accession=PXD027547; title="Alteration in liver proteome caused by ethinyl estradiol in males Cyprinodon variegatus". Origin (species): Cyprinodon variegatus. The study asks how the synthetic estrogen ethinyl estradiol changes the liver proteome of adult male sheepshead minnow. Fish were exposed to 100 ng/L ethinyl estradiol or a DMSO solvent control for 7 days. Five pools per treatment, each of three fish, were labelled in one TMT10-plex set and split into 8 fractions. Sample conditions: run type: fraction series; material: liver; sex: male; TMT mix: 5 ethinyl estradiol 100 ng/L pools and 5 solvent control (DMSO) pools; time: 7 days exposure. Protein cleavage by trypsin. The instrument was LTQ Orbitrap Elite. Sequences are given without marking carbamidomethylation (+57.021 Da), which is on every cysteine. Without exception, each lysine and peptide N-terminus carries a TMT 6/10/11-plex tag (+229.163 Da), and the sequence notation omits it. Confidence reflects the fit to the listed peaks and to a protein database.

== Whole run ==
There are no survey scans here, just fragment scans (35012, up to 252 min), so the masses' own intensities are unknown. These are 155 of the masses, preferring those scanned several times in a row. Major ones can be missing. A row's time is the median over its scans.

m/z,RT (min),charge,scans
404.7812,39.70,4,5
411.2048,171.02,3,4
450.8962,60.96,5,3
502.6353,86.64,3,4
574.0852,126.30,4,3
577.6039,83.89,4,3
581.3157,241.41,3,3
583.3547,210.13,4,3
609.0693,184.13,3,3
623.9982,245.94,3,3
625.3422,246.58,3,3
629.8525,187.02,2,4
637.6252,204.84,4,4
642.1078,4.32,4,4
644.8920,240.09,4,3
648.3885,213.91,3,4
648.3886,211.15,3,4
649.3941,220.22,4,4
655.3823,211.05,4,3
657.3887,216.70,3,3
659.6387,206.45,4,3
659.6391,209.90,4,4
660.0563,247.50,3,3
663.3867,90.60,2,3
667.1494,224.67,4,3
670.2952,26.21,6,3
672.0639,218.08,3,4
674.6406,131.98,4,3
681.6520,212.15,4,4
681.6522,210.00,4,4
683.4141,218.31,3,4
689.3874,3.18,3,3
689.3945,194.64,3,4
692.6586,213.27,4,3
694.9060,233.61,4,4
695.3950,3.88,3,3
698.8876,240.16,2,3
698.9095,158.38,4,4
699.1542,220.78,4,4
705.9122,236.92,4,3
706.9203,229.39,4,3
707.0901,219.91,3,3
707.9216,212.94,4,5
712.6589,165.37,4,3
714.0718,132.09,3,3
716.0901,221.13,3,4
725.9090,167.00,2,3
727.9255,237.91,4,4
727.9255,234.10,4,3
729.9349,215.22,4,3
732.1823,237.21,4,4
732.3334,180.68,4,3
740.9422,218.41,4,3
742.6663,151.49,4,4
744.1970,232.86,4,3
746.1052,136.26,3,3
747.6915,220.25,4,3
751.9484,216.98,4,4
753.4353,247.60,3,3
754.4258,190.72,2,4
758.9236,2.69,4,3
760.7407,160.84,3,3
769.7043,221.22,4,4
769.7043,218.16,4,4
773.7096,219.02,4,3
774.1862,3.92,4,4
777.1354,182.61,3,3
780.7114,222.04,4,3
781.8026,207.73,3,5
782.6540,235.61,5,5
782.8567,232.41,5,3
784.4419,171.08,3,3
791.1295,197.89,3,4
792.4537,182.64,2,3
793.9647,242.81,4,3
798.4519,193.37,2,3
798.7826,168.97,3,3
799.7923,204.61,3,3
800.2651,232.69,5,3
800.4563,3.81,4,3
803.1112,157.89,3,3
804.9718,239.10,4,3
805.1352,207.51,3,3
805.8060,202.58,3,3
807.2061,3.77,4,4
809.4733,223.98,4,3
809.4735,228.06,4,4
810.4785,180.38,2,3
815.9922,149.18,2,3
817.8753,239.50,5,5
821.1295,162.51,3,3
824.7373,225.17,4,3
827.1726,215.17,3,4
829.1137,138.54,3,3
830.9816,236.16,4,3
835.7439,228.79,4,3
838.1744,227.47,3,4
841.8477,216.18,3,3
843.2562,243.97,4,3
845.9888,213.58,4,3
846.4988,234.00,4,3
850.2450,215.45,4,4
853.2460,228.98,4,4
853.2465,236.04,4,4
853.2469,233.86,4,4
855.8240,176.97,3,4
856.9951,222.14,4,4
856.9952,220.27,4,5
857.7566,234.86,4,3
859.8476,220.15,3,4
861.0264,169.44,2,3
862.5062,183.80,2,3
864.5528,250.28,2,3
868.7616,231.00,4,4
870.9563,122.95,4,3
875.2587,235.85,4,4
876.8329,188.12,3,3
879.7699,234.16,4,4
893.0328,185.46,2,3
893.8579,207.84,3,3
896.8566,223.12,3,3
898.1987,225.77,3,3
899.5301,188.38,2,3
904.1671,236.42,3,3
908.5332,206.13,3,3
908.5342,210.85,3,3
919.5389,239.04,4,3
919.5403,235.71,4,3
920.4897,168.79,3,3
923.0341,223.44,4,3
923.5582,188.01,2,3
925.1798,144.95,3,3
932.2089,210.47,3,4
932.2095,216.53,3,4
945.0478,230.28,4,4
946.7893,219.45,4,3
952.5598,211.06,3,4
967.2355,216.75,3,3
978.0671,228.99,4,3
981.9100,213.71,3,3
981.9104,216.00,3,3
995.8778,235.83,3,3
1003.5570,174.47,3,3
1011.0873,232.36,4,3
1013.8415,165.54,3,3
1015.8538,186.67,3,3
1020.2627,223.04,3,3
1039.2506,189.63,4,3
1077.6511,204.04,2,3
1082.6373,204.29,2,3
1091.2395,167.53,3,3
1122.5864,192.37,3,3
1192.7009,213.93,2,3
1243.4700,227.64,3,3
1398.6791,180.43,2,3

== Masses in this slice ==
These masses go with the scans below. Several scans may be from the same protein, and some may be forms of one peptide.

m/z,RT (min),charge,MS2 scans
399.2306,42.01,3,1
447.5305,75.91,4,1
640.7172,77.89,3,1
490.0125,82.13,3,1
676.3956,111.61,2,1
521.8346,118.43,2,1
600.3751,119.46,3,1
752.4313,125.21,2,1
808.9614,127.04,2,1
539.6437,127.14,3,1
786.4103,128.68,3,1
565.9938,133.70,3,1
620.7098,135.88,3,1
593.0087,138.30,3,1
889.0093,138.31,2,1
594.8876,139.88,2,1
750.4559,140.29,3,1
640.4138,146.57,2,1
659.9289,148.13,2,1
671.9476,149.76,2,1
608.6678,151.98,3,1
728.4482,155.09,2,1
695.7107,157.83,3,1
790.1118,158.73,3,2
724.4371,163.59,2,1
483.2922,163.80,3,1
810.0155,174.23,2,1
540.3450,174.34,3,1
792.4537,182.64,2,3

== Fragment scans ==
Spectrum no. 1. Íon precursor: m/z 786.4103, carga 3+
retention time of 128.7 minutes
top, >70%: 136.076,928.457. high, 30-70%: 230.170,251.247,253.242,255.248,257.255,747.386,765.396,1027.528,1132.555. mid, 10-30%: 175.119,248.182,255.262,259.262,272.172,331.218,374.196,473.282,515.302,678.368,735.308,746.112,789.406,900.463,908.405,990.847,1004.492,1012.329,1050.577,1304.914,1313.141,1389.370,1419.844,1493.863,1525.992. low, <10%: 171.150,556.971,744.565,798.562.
Interpretation: TPSYSYVVVGAGSAGCVLANR (99%)
Protein: Choline dehydrogenase (A0A3Q2FCK5)
Annotated peaks: y1 175.119, y4 473.282, y7 789.406, y10 1004.492, y12 1132.555, b1 331.218, b3 515.302, b4 678.368, b5 765.396, b6 928.457, b7 1027.528, b5-H2O 747.386, a6 900.463, imm(Y) 136.076, whole tag 230.170

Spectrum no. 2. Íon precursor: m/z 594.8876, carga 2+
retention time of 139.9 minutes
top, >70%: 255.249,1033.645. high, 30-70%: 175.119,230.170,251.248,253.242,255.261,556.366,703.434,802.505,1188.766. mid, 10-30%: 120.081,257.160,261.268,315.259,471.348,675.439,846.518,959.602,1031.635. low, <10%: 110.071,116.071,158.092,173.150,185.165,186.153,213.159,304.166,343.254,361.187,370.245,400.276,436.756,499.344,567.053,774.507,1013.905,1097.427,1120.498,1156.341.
Interpretation: LGVGFVLVR (99%)
Protein: Adenine phosphoribosyltransferase (A0A3Q2CGX3)
Annotated peaks: y1 175.119, y8 846.518, b1 343.254, b2 400.276, b3 499.344, b4 556.366, b5 703.434, b6 802.505, y1-NH3 158.092, y2-NH3 257.160, y3-NH3 370.245, a1 315.259, a3 471.348, a5 675.439, a6 774.507, precursor 1188.766, int. VGF 304.166, int. GVGF 361.187, imm(F) 120.081, whole tag 230.170

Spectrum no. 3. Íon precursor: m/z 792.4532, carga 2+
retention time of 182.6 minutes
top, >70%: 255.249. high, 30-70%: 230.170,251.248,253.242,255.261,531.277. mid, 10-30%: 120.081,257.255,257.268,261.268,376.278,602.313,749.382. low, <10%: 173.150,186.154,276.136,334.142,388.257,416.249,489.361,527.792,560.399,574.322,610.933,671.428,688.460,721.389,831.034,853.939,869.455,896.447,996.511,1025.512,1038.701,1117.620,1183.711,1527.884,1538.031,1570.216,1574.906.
Interpretation: WDAFFQALK (99%)
Protein: Uncharacterized protein (A0A3Q2G4Z6)
Annotated peaks: y1 376.278, y2 489.361, y3 560.399, y4 688.460, b1 416.249, b2 531.277, b3 602.313, b4 749.382, b5 896.447, y4-NH3 671.428, a1 388.257, a3 574.322, a4 721.389, int. DAF 334.142, imm(F) 120.081, whole tag 230.170

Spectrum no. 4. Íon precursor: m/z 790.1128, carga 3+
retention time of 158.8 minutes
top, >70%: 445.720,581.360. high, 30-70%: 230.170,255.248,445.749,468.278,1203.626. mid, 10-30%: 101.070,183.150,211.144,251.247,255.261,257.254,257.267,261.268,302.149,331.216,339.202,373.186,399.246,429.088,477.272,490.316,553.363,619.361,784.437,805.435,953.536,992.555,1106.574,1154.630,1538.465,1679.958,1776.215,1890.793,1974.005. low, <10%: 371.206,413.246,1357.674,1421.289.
Interpretation: THLPFQLVPPGFWENK (99%)
Protein: Sulfotransferase (A0A3Q2E8V0)
Annotated peaks: y2 490.316, y3 619.361, y4 805.435, y7 1106.574, y8 1203.626, b1 331.216, b2 468.278, b3 581.360, b5(2+) 413.246, b6 953.536, b6(2+) 477.272, a3 553.363, precursor-NH3(3+) 784.437, int. PGF 302.149, int. PFQ 373.186, imm(Q) 101.070, whole tag 230.170

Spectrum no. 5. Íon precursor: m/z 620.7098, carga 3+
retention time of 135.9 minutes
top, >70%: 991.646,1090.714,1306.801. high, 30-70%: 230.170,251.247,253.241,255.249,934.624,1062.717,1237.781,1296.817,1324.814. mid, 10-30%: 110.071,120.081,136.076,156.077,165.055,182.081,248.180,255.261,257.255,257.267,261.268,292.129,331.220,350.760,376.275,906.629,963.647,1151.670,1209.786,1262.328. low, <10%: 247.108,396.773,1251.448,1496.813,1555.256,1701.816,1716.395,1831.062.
Interpretation: LKPHGVFSLLQY (80%)
Protein: Adenine phosphoribosyltransferase (A0A3Q2CGX3), if the peptide is right
Annotated peaks: y1 182.081, b2(2+) 350.760, b4 934.624, b5 991.646, b6 1090.714, b7 1237.781, b8 1324.814, y2-H2O 292.129, b8-H2O 1306.801, a4 906.629, a5 963.647, a6 1062.717, a7 1209.786, a8 1296.817, imm(H) 110.071, imm(F) 120.081, imm(Y) 136.076, whole tag 230.170

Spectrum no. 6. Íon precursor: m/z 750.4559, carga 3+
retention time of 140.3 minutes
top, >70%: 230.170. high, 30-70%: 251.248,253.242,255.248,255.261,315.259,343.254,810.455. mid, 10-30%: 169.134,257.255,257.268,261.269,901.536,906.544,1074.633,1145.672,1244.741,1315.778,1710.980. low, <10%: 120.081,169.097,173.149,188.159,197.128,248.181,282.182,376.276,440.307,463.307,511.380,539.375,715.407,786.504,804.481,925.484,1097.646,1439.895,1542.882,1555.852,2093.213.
Interpretation: LPVPAIFKDPSYSK (99%)
Protein: Carnitine O-acetyltransferase (A0A3Q2CZ23)
Annotated peaks: y1 376.276, y2 463.307, y5 810.455, y6 925.484, y8(2+) 715.407, y9 1542.882, y11 1710.980, b1 343.254, b2 440.307, b3 539.375, b9 1439.895, a1 315.259, a3 511.380, int. PAI 282.182, int. PAIFK 786.504, int. PAIFKD 901.536, imm(F) 120.081, whole tag 230.170

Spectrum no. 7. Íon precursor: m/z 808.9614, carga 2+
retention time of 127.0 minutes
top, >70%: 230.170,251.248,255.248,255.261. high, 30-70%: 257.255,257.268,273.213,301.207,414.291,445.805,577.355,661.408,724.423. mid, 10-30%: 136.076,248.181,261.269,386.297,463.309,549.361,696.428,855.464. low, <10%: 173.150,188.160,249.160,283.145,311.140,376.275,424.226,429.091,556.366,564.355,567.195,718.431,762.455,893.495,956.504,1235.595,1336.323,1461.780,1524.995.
Interpretation: AIYFMTPTSK (99%)
Protein: Syntaxin binding protein 3 (A0A3Q2E4Y2)
Annotated peaks: y1 376.275, y2 463.309, y3 564.355, y4 661.408, y5 762.455, y6 893.495, b1 301.207, b2 414.291, b3 577.355, b4 724.423, b5 855.464, b6 956.504, a1 273.213, a2 386.297, a3 549.361, a4 696.428, int. IYF 424.226, imm(Y) 136.076, whole tag 230.170

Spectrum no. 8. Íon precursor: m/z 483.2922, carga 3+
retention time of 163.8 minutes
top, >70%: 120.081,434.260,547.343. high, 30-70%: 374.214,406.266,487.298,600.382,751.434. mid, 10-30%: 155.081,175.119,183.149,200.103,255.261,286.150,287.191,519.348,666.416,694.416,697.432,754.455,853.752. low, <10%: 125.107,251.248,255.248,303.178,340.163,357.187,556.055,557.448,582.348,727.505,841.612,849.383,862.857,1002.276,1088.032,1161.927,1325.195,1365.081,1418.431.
Interpretation: GFLFGPLLAQR (99%)
Protein: Adenine phosphoribosyltransferase (A0A3Q2CGX3)
Annotated peaks: y1 175.119, y2 303.178, y3 374.214, y4 487.298, y5 600.382, y6 697.432, y7 754.455, b1 287.191, b2 434.260, b3 547.343, b4 694.416, b5 751.434, y2-NH3 286.150, y3-NH3 357.187, a2 406.266, a3 519.348, a4 666.416, int. GP 155.081, int. AQ 200.103, imm(F) 120.081

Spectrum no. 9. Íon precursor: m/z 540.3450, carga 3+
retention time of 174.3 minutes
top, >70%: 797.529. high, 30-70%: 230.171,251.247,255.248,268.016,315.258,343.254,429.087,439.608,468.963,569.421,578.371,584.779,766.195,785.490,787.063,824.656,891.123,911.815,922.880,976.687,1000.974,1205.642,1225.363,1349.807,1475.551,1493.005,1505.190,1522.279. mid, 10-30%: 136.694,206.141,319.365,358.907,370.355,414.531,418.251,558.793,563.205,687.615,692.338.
Interpretation: ILILDPFTTK (90%)
Protein: Syntaxin binding protein 3 (A0A3Q2E4Y2)
Annotated peaks: y3 578.371, b1 343.254, b3 569.421, b5 797.529, a1 315.258, whole tag 230.171

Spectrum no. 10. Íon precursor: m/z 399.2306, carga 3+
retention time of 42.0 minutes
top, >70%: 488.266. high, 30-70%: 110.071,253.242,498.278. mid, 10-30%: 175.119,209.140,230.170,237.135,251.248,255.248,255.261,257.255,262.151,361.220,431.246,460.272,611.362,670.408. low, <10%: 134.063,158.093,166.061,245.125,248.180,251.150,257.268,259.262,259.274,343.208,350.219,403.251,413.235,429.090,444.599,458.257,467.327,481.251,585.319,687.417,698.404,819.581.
Interpretation: GGSGPLHVSR (99%)
Protein: Choline dehydrogenase (A0A3Q2FCK5)
Annotated peaks: y1 175.119, y2 262.151, y3 361.220, y4 498.278, y5 611.362, b3 431.246, b4 488.266, b5 585.319, b6 698.404, y1-NH3 158.093, y2-NH3 245.125, y3-H2O 343.208, y4-NH3 481.251, b3-H2O 413.235, a3 403.251, a4 460.272, a6 670.408, int. HV-CO 209.140, int. HV 237.135, int. LH 251.150, int. LHV 350.219, imm(H) 110.071, whole tag 230.170

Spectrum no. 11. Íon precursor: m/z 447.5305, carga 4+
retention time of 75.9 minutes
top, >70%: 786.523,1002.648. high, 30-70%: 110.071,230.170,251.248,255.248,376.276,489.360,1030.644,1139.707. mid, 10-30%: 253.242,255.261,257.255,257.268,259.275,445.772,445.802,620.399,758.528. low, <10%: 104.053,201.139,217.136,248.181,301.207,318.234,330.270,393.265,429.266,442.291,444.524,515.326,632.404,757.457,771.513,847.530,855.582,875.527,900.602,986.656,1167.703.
Interpretation: AQKPFHMIK (99%)
Protein: Choline dehydrogenase (A0A3Q2FCK5)
Annotated peaks: y1 376.276, y2 489.360, y3 620.399, y4 757.457, b1 301.207, b2 429.266, b3 786.523, b4(2+) 442.291, b5 1030.644, b6 1167.703, a3 758.528, a5 1002.648, a6 1139.707, imm(M) 104.053, imm(H) 110.071, whole tag 230.170

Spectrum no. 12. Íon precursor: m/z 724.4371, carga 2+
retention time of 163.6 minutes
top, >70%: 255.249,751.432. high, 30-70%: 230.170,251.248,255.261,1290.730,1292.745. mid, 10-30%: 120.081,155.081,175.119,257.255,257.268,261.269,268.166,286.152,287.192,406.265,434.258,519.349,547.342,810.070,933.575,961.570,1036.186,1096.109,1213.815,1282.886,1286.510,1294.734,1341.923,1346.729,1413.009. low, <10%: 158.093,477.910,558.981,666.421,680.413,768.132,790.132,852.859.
The same neutral mass as scan 8, in a different charge state and at about the same time. The peaks in common include scan 8's b1, b2, b3, b5 and y1.
Interpretation: GFLFGPLLAQR (99%)
Protein: Adenine phosphoribosyltransferase (A0A3Q2CGX3)
Annotated peaks: y1 175.119, b1 287.192, b2 434.258, b3 547.342, b5 751.432, b7 961.570, y1-NH3 158.093, y2-NH3 286.152, y6-NH3 680.413, a2 406.265, a3 519.349, a7 933.575, int. GPL 268.166, imm(F) 120.081, whole tag 230.170

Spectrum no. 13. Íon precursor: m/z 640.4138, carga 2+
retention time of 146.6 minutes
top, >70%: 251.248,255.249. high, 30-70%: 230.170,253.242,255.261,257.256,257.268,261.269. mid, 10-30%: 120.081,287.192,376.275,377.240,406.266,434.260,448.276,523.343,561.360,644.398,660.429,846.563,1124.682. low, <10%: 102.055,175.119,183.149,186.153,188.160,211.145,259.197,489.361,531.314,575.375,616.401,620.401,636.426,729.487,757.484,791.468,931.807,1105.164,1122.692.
Interpretation: FALVMIK (90%)
Protein: unspecific monooxygenase (A0A3Q2DIY1)
Annotated peaks: y1 376.275, y2 489.361, y3 620.401, b1 377.240, b2 448.276, b3 561.360, b4 660.429, b5 791.468, imm(F) 120.081, whole tag 230.170

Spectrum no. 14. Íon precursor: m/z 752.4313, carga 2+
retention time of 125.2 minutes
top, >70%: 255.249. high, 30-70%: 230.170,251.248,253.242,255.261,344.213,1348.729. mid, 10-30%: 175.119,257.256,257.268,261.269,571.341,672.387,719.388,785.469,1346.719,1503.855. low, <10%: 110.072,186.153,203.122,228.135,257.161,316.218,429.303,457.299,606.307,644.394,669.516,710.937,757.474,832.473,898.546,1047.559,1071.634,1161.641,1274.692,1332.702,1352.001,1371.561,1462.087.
Interpretation: NINTLLGGSMVR (99%)
Protein: Uncharacterized protein (A0A3Q2G4Z6)
Annotated peaks: y1 175.119, y6 606.307, y7 719.388, y8 832.473, y10 1047.559, b1 344.213, b2 457.299, b3 571.341, b4 672.387, b5 785.469, b6 898.546, y2-NH3 257.161, a1 316.218, a2 429.303, a4 644.394, a5 757.474, precursor 1503.855, int. LGG 228.135, whole tag 230.170

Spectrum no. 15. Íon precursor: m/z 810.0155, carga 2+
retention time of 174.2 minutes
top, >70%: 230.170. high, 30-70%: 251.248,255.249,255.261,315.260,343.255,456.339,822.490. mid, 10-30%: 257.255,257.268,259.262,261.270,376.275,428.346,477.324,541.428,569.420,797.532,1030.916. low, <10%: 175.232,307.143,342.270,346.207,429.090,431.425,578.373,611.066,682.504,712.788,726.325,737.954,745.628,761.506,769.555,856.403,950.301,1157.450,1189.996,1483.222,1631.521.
Same neutral mass as scan 9, at another charge and at about the same time. The peaks in common include scan 9's b1, b3, b5 and y3.
Interpretation: ILILDPFTTK (99%)
Protein: Syntaxin binding protein 3 (A0A3Q2E4Y2)
Annotated peaks: y1 376.275, y2 477.324, y3 578.373, y5 822.490, b1 343.255, b2 456.339, b3 569.420, b4 682.504, b5 797.532, a1 315.260, a2 428.346, a3 541.428, whole tag 230.170

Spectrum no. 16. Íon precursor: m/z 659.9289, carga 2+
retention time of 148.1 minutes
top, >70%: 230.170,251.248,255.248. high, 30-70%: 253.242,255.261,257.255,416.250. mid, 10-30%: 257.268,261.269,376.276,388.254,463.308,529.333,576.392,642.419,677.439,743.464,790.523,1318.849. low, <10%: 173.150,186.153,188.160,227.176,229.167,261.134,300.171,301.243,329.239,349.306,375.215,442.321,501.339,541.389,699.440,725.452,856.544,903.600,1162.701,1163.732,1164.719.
Interpretation: WLITLSK (99%)
Protein: Eukaryotic translation initiation factor 4eb (A0A3Q2EAZ9)
Annotated peaks: y1 376.276, y2 463.308, y3 576.392, y4 677.439, y5 790.523, y6 903.600, b1 416.250, b2 529.333, b3 642.419, b4 743.464, b5 856.544, b4-H2O 725.452, a1 388.254, a2 501.339, precursor 1318.849, whole tag 230.170

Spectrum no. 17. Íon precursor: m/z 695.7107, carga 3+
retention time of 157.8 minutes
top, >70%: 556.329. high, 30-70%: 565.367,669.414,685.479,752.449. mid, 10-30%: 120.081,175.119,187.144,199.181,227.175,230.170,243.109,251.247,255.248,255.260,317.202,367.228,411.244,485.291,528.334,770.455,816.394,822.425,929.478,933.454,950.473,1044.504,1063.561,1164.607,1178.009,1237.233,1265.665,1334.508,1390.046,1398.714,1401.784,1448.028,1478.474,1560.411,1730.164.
Interpretation: SPAALTAVTDLFEEHVR (99%)
Protein: Adenine phosphoribosyltransferase (A0A3Q2CGX3)
Annotated peaks: y1 175.119, y3 411.244, y6 816.394, y7 929.478, y8 1044.504, b1 317.202, b3 485.291, b4 556.329, b5 669.414, b6 770.455, y12-H2O 1398.714, b6-H2O 752.449, a4 528.334, imm(F) 120.081, whole tag 230.170

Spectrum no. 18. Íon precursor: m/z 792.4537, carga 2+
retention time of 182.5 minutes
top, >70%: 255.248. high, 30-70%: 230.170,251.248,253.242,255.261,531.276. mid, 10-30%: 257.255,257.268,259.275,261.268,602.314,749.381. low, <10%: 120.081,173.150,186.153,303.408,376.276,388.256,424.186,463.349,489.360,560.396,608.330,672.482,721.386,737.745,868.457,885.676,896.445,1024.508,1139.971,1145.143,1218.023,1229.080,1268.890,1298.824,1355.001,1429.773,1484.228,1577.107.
The same precursor as scan 3 and at about the same time. The peaks in common include that scan's b2, b3, b4, b5, y1, y2 and y3.
Interpretation: WDAFFQALK (99%)
Protein: Uncharacterized protein (A0A3Q2G4Z6)
Annotated peaks: y1 376.276, y2 489.360, y3 560.396, b2 531.276, b3 602.314, b4 749.381, b5 896.445, b6 1024.508, a1 388.256, a4 721.386, a5 868.457, imm(F) 120.081, whole tag 230.170

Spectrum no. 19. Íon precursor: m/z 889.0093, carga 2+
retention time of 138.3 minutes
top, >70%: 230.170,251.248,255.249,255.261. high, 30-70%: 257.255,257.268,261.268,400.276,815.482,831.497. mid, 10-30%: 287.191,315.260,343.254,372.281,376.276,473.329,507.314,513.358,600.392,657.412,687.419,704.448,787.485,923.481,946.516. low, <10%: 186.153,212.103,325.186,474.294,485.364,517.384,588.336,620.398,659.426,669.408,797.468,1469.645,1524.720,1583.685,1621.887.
Interpretation: GLLSSQMPNLMK (99%)
Protein: Protein S100-A14-like (A0A3Q2EJB7)
Annotated peaks: y1 376.276, y2 507.314, y3 620.398, y5 831.497, b1 287.191, b2 400.276, b3 513.358, b4 600.392, b5 687.419, b6 815.482, b7 946.516, b5-H2O 669.408, b6-H2O 797.468, a2 372.281, a3 485.364, a5 659.426, a6 787.485, int. PNL 325.186, whole tag 230.170

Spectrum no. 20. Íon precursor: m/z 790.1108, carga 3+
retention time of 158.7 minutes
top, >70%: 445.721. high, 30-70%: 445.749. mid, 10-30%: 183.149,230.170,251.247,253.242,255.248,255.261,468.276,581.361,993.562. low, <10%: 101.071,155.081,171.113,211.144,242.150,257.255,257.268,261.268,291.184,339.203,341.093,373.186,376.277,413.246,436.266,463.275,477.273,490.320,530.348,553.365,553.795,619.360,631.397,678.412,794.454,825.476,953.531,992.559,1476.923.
Same precursor as scan 4 and at about the same time. The peaks in common include scan 4's b2, b3, b5(2+), b6, b6(2+), y2 and y3.
Interpretation: THLPFQLVPPGFWENK (99%)
Protein: Sulfotransferase (A0A3Q2E8V0)
Annotated peaks: y1 376.277, y2 490.320, y3 619.360, y7(2+) 553.795, b2 468.276, b3 581.361, b3(2+) 291.184, b4 678.412, b5 825.476, b5(2+) 413.246, b6 953.531, b6(2+) 477.273, a3 553.365, int. PFQ 373.186, imm(Q) 101.071, whole tag 230.170

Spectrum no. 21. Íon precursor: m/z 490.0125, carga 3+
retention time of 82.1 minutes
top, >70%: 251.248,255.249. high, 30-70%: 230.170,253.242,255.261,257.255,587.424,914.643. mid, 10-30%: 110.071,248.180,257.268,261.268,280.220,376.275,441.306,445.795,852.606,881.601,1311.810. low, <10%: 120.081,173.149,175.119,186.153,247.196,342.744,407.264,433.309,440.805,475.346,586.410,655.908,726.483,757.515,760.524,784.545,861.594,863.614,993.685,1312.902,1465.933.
Interpretation: KPPVLVK (99%)
Protein: Dihydroorotate dehydrogenase (quinone), mitochondrial (A0A3Q2D4I3)
Annotated peaks: y1 376.275, y2 475.346, y5 784.545, y6 881.601, y6(2+) 441.306, b1 587.424, b2(2+) 342.744, b4(2+) 440.805, b5 993.685, whole tag 230.170

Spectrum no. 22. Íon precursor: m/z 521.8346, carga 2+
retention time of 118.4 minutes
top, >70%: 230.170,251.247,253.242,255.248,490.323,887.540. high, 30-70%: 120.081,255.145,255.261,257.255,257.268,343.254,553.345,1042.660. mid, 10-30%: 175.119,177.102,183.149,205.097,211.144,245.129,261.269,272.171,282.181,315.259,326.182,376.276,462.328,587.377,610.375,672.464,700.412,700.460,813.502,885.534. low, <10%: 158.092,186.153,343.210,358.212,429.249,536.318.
Interpretation: LFPIAPR (99%)
Protein: unspecific monooxygenase (A0A3Q2DIY1)
Annotated peaks: y1 175.119, y2 272.171, y3 343.210, y5 553.345, y6 700.412, b1 343.254, b2 490.323, b3 587.377, b4 700.460, y1-NH3 158.092, y2-NH3 255.145, y3-NH3 326.182, y5-NH3 536.318, a1 315.259, a2 462.328, a4 672.464, precursor 1042.660, int. PIA 282.181, int. FPI 358.212, int. FPIA 429.249, imm(F) 120.081, whole tag 230.170

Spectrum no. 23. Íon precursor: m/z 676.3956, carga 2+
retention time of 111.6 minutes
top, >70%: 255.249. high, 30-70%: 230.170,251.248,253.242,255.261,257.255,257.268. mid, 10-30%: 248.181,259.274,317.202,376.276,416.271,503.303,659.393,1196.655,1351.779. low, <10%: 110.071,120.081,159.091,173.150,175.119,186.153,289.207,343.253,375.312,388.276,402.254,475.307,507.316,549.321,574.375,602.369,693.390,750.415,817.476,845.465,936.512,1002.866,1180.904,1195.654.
Interpretation: SVSVGWMK (99%)
Protein: Choline dehydrogenase (A0A3Q2FCK5)
Annotated peaks: y1 376.276, y2 507.316, y3 693.390, y4 750.415, y6 936.512, b1 317.202, b2 416.271, b3 503.303, b4 602.369, b5 659.393, b6 845.465, a1 289.207, a2 388.276, a3 475.307, a4 574.375, a6 817.476, precursor 1351.779, imm(W) 159.091, whole tag 230.170

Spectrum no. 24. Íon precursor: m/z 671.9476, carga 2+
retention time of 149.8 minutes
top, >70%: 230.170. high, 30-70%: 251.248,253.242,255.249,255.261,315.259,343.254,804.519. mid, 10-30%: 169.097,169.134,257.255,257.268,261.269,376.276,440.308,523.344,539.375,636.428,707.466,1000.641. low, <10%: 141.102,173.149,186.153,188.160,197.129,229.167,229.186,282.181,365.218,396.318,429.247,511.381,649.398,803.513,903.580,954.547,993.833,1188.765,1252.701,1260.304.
Relative to scan 6, the neutral mass is about 906.47 Da lighter. Recurring here: that scan's b1, b2, b3 and y1. Moved by the same mass: scan 6's y11 to 804.519 (y5 here).
Interpretation: LPVPAIFK (99%)
Protein: Carnitine O-acetyltransferase (A0A3Q2CZ23)
Annotated peaks: y1 376.276, y2 523.344, y5 804.519, y6 903.580, y7 1000.641, b1 343.254, b2 440.308, b3 539.375, b4 636.428, b5 707.466, a1 315.259, a3 511.381, int. PAI 282.181, int. PVPA 365.218, int. PAIF 429.247, whole tag 230.170

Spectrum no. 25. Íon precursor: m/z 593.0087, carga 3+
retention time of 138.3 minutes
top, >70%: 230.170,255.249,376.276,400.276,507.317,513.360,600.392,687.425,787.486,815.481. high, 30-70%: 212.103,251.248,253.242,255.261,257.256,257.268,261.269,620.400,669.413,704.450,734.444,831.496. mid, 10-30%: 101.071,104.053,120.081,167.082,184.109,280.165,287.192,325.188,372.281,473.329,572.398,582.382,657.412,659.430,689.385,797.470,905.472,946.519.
The same neutral mass as scan 19, in a different charge state and at about the same time. The peaks in common include that scan's b4, b5, b6, b7, y1, y2, y3 and y5.
Interpretation: GLLSSQMPNLMK (99%)
Protein: Protein S100-A14-like (A0A3Q2EJB7)
Annotated peaks: y1 376.276, y2 507.317, y3 620.400, y4 734.444, y5 831.496, b1 287.192, b2 400.276, b3 513.360, b4 600.392, b5 687.425, b6 815.481, b7 946.519, b4-H2O 582.382, b5-H2O 669.413, b6-H2O 797.470, a2 372.281, a4 572.398, a5 659.430, a6 787.486, int. PN-CO 184.109, int. PN 212.103, int. PNL 325.188, imm(Q) 101.071, imm(M) 104.053, whole tag 230.170

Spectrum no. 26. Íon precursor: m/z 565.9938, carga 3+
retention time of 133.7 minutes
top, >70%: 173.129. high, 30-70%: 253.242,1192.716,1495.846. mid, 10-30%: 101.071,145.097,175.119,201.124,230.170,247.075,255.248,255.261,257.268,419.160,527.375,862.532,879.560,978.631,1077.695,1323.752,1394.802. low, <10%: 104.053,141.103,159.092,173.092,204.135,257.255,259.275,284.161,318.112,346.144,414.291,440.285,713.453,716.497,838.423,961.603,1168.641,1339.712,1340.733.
Interpretation: no reliable match

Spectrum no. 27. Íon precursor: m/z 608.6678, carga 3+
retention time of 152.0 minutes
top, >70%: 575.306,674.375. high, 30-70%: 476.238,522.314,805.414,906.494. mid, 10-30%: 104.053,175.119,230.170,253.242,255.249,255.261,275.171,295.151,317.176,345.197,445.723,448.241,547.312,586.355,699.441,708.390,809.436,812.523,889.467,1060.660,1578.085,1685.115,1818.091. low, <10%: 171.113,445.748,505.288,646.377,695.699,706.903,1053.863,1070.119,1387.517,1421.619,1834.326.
Interpretation: DMVVMIPTWPLHR (99%)
Protein: unspecific monooxygenase (A0A3Q2DIY1)
Annotated peaks: y1 175.119, y4 522.314, y5 708.390, y6 809.436, y7 906.494, b1 345.197, b2 476.238, b3 575.306, b4 674.375, b5 805.414, y2-NH3 295.151, y4-NH3 505.288, y7-NH3 889.467, a2 448.241, a3 547.312, a4 646.377, imm(M) 104.053, whole tag 230.170

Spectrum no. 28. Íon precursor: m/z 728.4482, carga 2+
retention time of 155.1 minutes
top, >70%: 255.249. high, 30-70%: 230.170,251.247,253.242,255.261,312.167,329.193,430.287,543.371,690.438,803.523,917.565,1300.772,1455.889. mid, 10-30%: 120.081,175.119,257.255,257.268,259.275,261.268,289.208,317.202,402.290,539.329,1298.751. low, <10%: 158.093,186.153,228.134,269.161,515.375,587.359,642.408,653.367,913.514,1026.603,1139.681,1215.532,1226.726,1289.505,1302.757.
Interpretation: SLLFLNPLPGR (99%)
Protein: Uncharacterized protein (A0A3Q2G4Z6)
Annotated peaks: y1 175.119, y3 329.193, y5 539.329, y6 653.367, y9 1026.603, b1 317.202, b2 430.287, b3 543.371, b4 690.438, b5 803.523, b6 917.565, y1-NH3 158.093, y3-NH3 312.167, a1 289.208, a2 402.290, a3 515.375, precursor 1455.889, int. LN 228.134, imm(F) 120.081, whole tag 230.170

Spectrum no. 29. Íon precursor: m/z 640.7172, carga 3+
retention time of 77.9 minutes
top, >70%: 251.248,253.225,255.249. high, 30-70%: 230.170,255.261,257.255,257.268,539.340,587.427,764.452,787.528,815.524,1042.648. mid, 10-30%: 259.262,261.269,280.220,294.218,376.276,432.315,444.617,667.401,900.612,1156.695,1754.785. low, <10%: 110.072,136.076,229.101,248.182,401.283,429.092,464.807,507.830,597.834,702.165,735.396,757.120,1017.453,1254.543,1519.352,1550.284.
Interpretation: KPMINNPQYK (99%)
Protein: Calmegin (A0A3Q2C6G2)
Annotated peaks: y1 376.276, y2 539.340, y3 667.401, y4 764.452, b1 587.427, b1(2+) 294.218, b3 815.524, b4(2+) 464.807, b5 1042.648, b6 1156.695, a3 787.528, imm(Y) 136.076, whole tag 230.170

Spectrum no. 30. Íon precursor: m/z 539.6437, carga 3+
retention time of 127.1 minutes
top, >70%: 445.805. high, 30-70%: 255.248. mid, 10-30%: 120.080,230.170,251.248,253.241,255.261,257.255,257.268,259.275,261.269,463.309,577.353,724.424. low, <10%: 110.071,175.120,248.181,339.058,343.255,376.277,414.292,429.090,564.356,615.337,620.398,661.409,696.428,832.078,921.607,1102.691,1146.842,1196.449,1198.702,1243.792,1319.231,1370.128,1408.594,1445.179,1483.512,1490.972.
Same neutral mass as scan 7, at another charge and at about the same time. Recurring here: that scan's b2, b3, b4, y1, y2, y3 and y4.
Interpretation: AIYFMTPTSK (98%)
Protein: Syntaxin binding protein 3 (A0A3Q2E4Y2)
Annotated peaks: y1 376.277, y2 463.309, y3 564.356, y4 661.409, b2 414.292, b3 577.353, b4 724.424, a4 696.428, imm(F) 120.080, whole tag 230.170

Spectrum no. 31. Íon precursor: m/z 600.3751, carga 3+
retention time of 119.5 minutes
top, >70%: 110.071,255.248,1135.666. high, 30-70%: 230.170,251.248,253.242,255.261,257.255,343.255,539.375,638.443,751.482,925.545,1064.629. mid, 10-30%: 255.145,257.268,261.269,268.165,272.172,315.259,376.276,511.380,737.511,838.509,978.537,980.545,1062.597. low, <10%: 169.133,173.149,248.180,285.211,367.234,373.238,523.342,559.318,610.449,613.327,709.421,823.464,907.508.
Interpretation: LPVVVHSSPGLVLPR (99%)
Protein: Carnitine O-acetyltransferase (A0A3Q2CZ23)
Annotated peaks: y2 272.172, y7 751.482, y8 838.509, y9 925.545, y10 1062.597, b1 343.255, b3 539.375, b4 638.443, b5 737.511, y2-NH3 255.145, a1 315.259, a3 511.380, a4 610.449, int. PGL 268.165, int. PGLV 367.234, imm(H) 110.071, whole tag 230.170

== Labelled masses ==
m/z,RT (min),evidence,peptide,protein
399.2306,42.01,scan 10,GGSGPLHVSR,Choline dehydrogenase (A0A3Q2FCK5)
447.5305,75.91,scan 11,AQKPFHMIK,Choline dehydrogenase (A0A3Q2FCK5)
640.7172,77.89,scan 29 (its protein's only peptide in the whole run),KPMINNPQYK,Calmegin (A0A3Q2C6G2) (rests on one peptide)
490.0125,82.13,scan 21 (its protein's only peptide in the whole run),KPPVLVK,"Dihydroorotate dehydrogenase (quinone), mitochondrial (A0A3Q2D4I3) (rests on one peptide)"
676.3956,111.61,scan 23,SVSVGWMK,Choline dehydrogenase (A0A3Q2FCK5)
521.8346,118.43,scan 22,LFPIAPR,unspecific monooxygenase (A0A3Q2DIY1)
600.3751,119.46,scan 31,LPVVVHSSPGLVLPR,Carnitine O-acetyltransferase (A0A3Q2CZ23)
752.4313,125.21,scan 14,NINTLLGGSMVR,Uncharacterized protein (A0A3Q2G4Z6)
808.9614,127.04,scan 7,AIYFMTPTSK,Syntaxin binding protein 3 (A0A3Q2E4Y2)
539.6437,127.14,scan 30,AIYFMTPTSK,Syntaxin binding protein 3 (A0A3Q2E4Y2)
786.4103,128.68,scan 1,TPSYSYVVVGAGSAGCVLANR,Choline dehydrogenase (A0A3Q2FCK5)
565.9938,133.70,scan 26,unknown,-
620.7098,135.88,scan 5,LKPHGVFSLLQY (uncertain),"Adenine phosphoribosyltransferase (A0A3Q2CGX3), if the peptide is right"
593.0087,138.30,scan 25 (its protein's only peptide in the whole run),GLLSSQMPNLMK,Protein S100-A14-like (A0A3Q2EJB7) (rests on one peptide)
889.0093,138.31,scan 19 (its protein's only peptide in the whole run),GLLSSQMPNLMK,Protein S100-A14-like (A0A3Q2EJB7) (rests on one peptide)
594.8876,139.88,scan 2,LGVGFVLVR,Adenine phosphoribosyltransferase (A0A3Q2CGX3)
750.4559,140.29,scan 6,LPVPAIFKDPSYSK,Carnitine O-acetyltransferase (A0A3Q2CZ23)
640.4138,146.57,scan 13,FALVMIK,unspecific monooxygenase (A0A3Q2DIY1)
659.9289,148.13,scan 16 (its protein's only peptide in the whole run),WLITLSK,Eukaryotic translation initiation factor 4eb (A0A3Q2EAZ9) (rests on one peptide)
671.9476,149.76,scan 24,LPVPAIFK,Carnitine O-acetyltransferase (A0A3Q2CZ23)
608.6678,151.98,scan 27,DMVVMIPTWPLHR,unspecific monooxygenase (A0A3Q2DIY1)
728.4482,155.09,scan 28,SLLFLNPLPGR,Uncharacterized protein (A0A3Q2G4Z6)
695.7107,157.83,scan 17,SPAALTAVTDLFEEHVR,Adenine phosphoribosyltransferase (A0A3Q2CGX3)
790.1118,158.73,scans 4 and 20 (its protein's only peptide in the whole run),THLPFQLVPPGFWENK,Sulfotransferase (A0A3Q2E8V0) (rests on one peptide)
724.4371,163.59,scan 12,GFLFGPLLAQR,Adenine phosphoribosyltransferase (A0A3Q2CGX3)
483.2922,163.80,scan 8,GFLFGPLLAQR,Adenine phosphoribosyltransferase (A0A3Q2CGX3)
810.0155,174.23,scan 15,ILILDPFTTK,Syntaxin binding protein 3 (A0A3Q2E4Y2)
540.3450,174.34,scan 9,ILILDPFTTK,Syntaxin binding protein 3 (A0A3Q2E4Y2)
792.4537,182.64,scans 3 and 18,WDAFFQALK,Uncharacterized protein (A0A3Q2G4Z6)

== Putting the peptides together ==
- Scans 1, 10, 11 and 23: 4 peptides of Choline dehydrogenase (A0A3Q2FCK5). These scans cover residues 49-69, 193-202, 366-374 and 440-447 of its 605 residues.
- Scans 2, 8, 12 and 17: 3 peptides of Adenine phosphoribosyltransferase (A0A3Q2CGX3). These scans cover residues 38-54 and 70-89 of its 181 residues. Scan 5 may belong here too.
- Scans 3, 14, 18 and 28: 3 peptides of Uncharacterized protein (A0A3Q2G4Z6). These scans cover residues 183-191, 262-272 and 302-313 of its 357 residues.
- Scans 6, 24 and 31: 3 peptides of Carnitine O-acetyltransferase (A0A3Q2CZ23). These scans cover residues 121-135 and 541-554 of its 635 residues.
- Scans 7, 9, 15 and 30: 2 peptides of Syntaxin binding protein 3 (A0A3Q2E4Y2). These scans cover residues 33-42 and 76-85 of its 592 residues.
- Scans 13, 22 and 27: 3 peptides of unspecific monooxygenase (A0A3Q2DIY1). These scans cover residues 14-20, 39-51 and 95-101 of its 145 residues.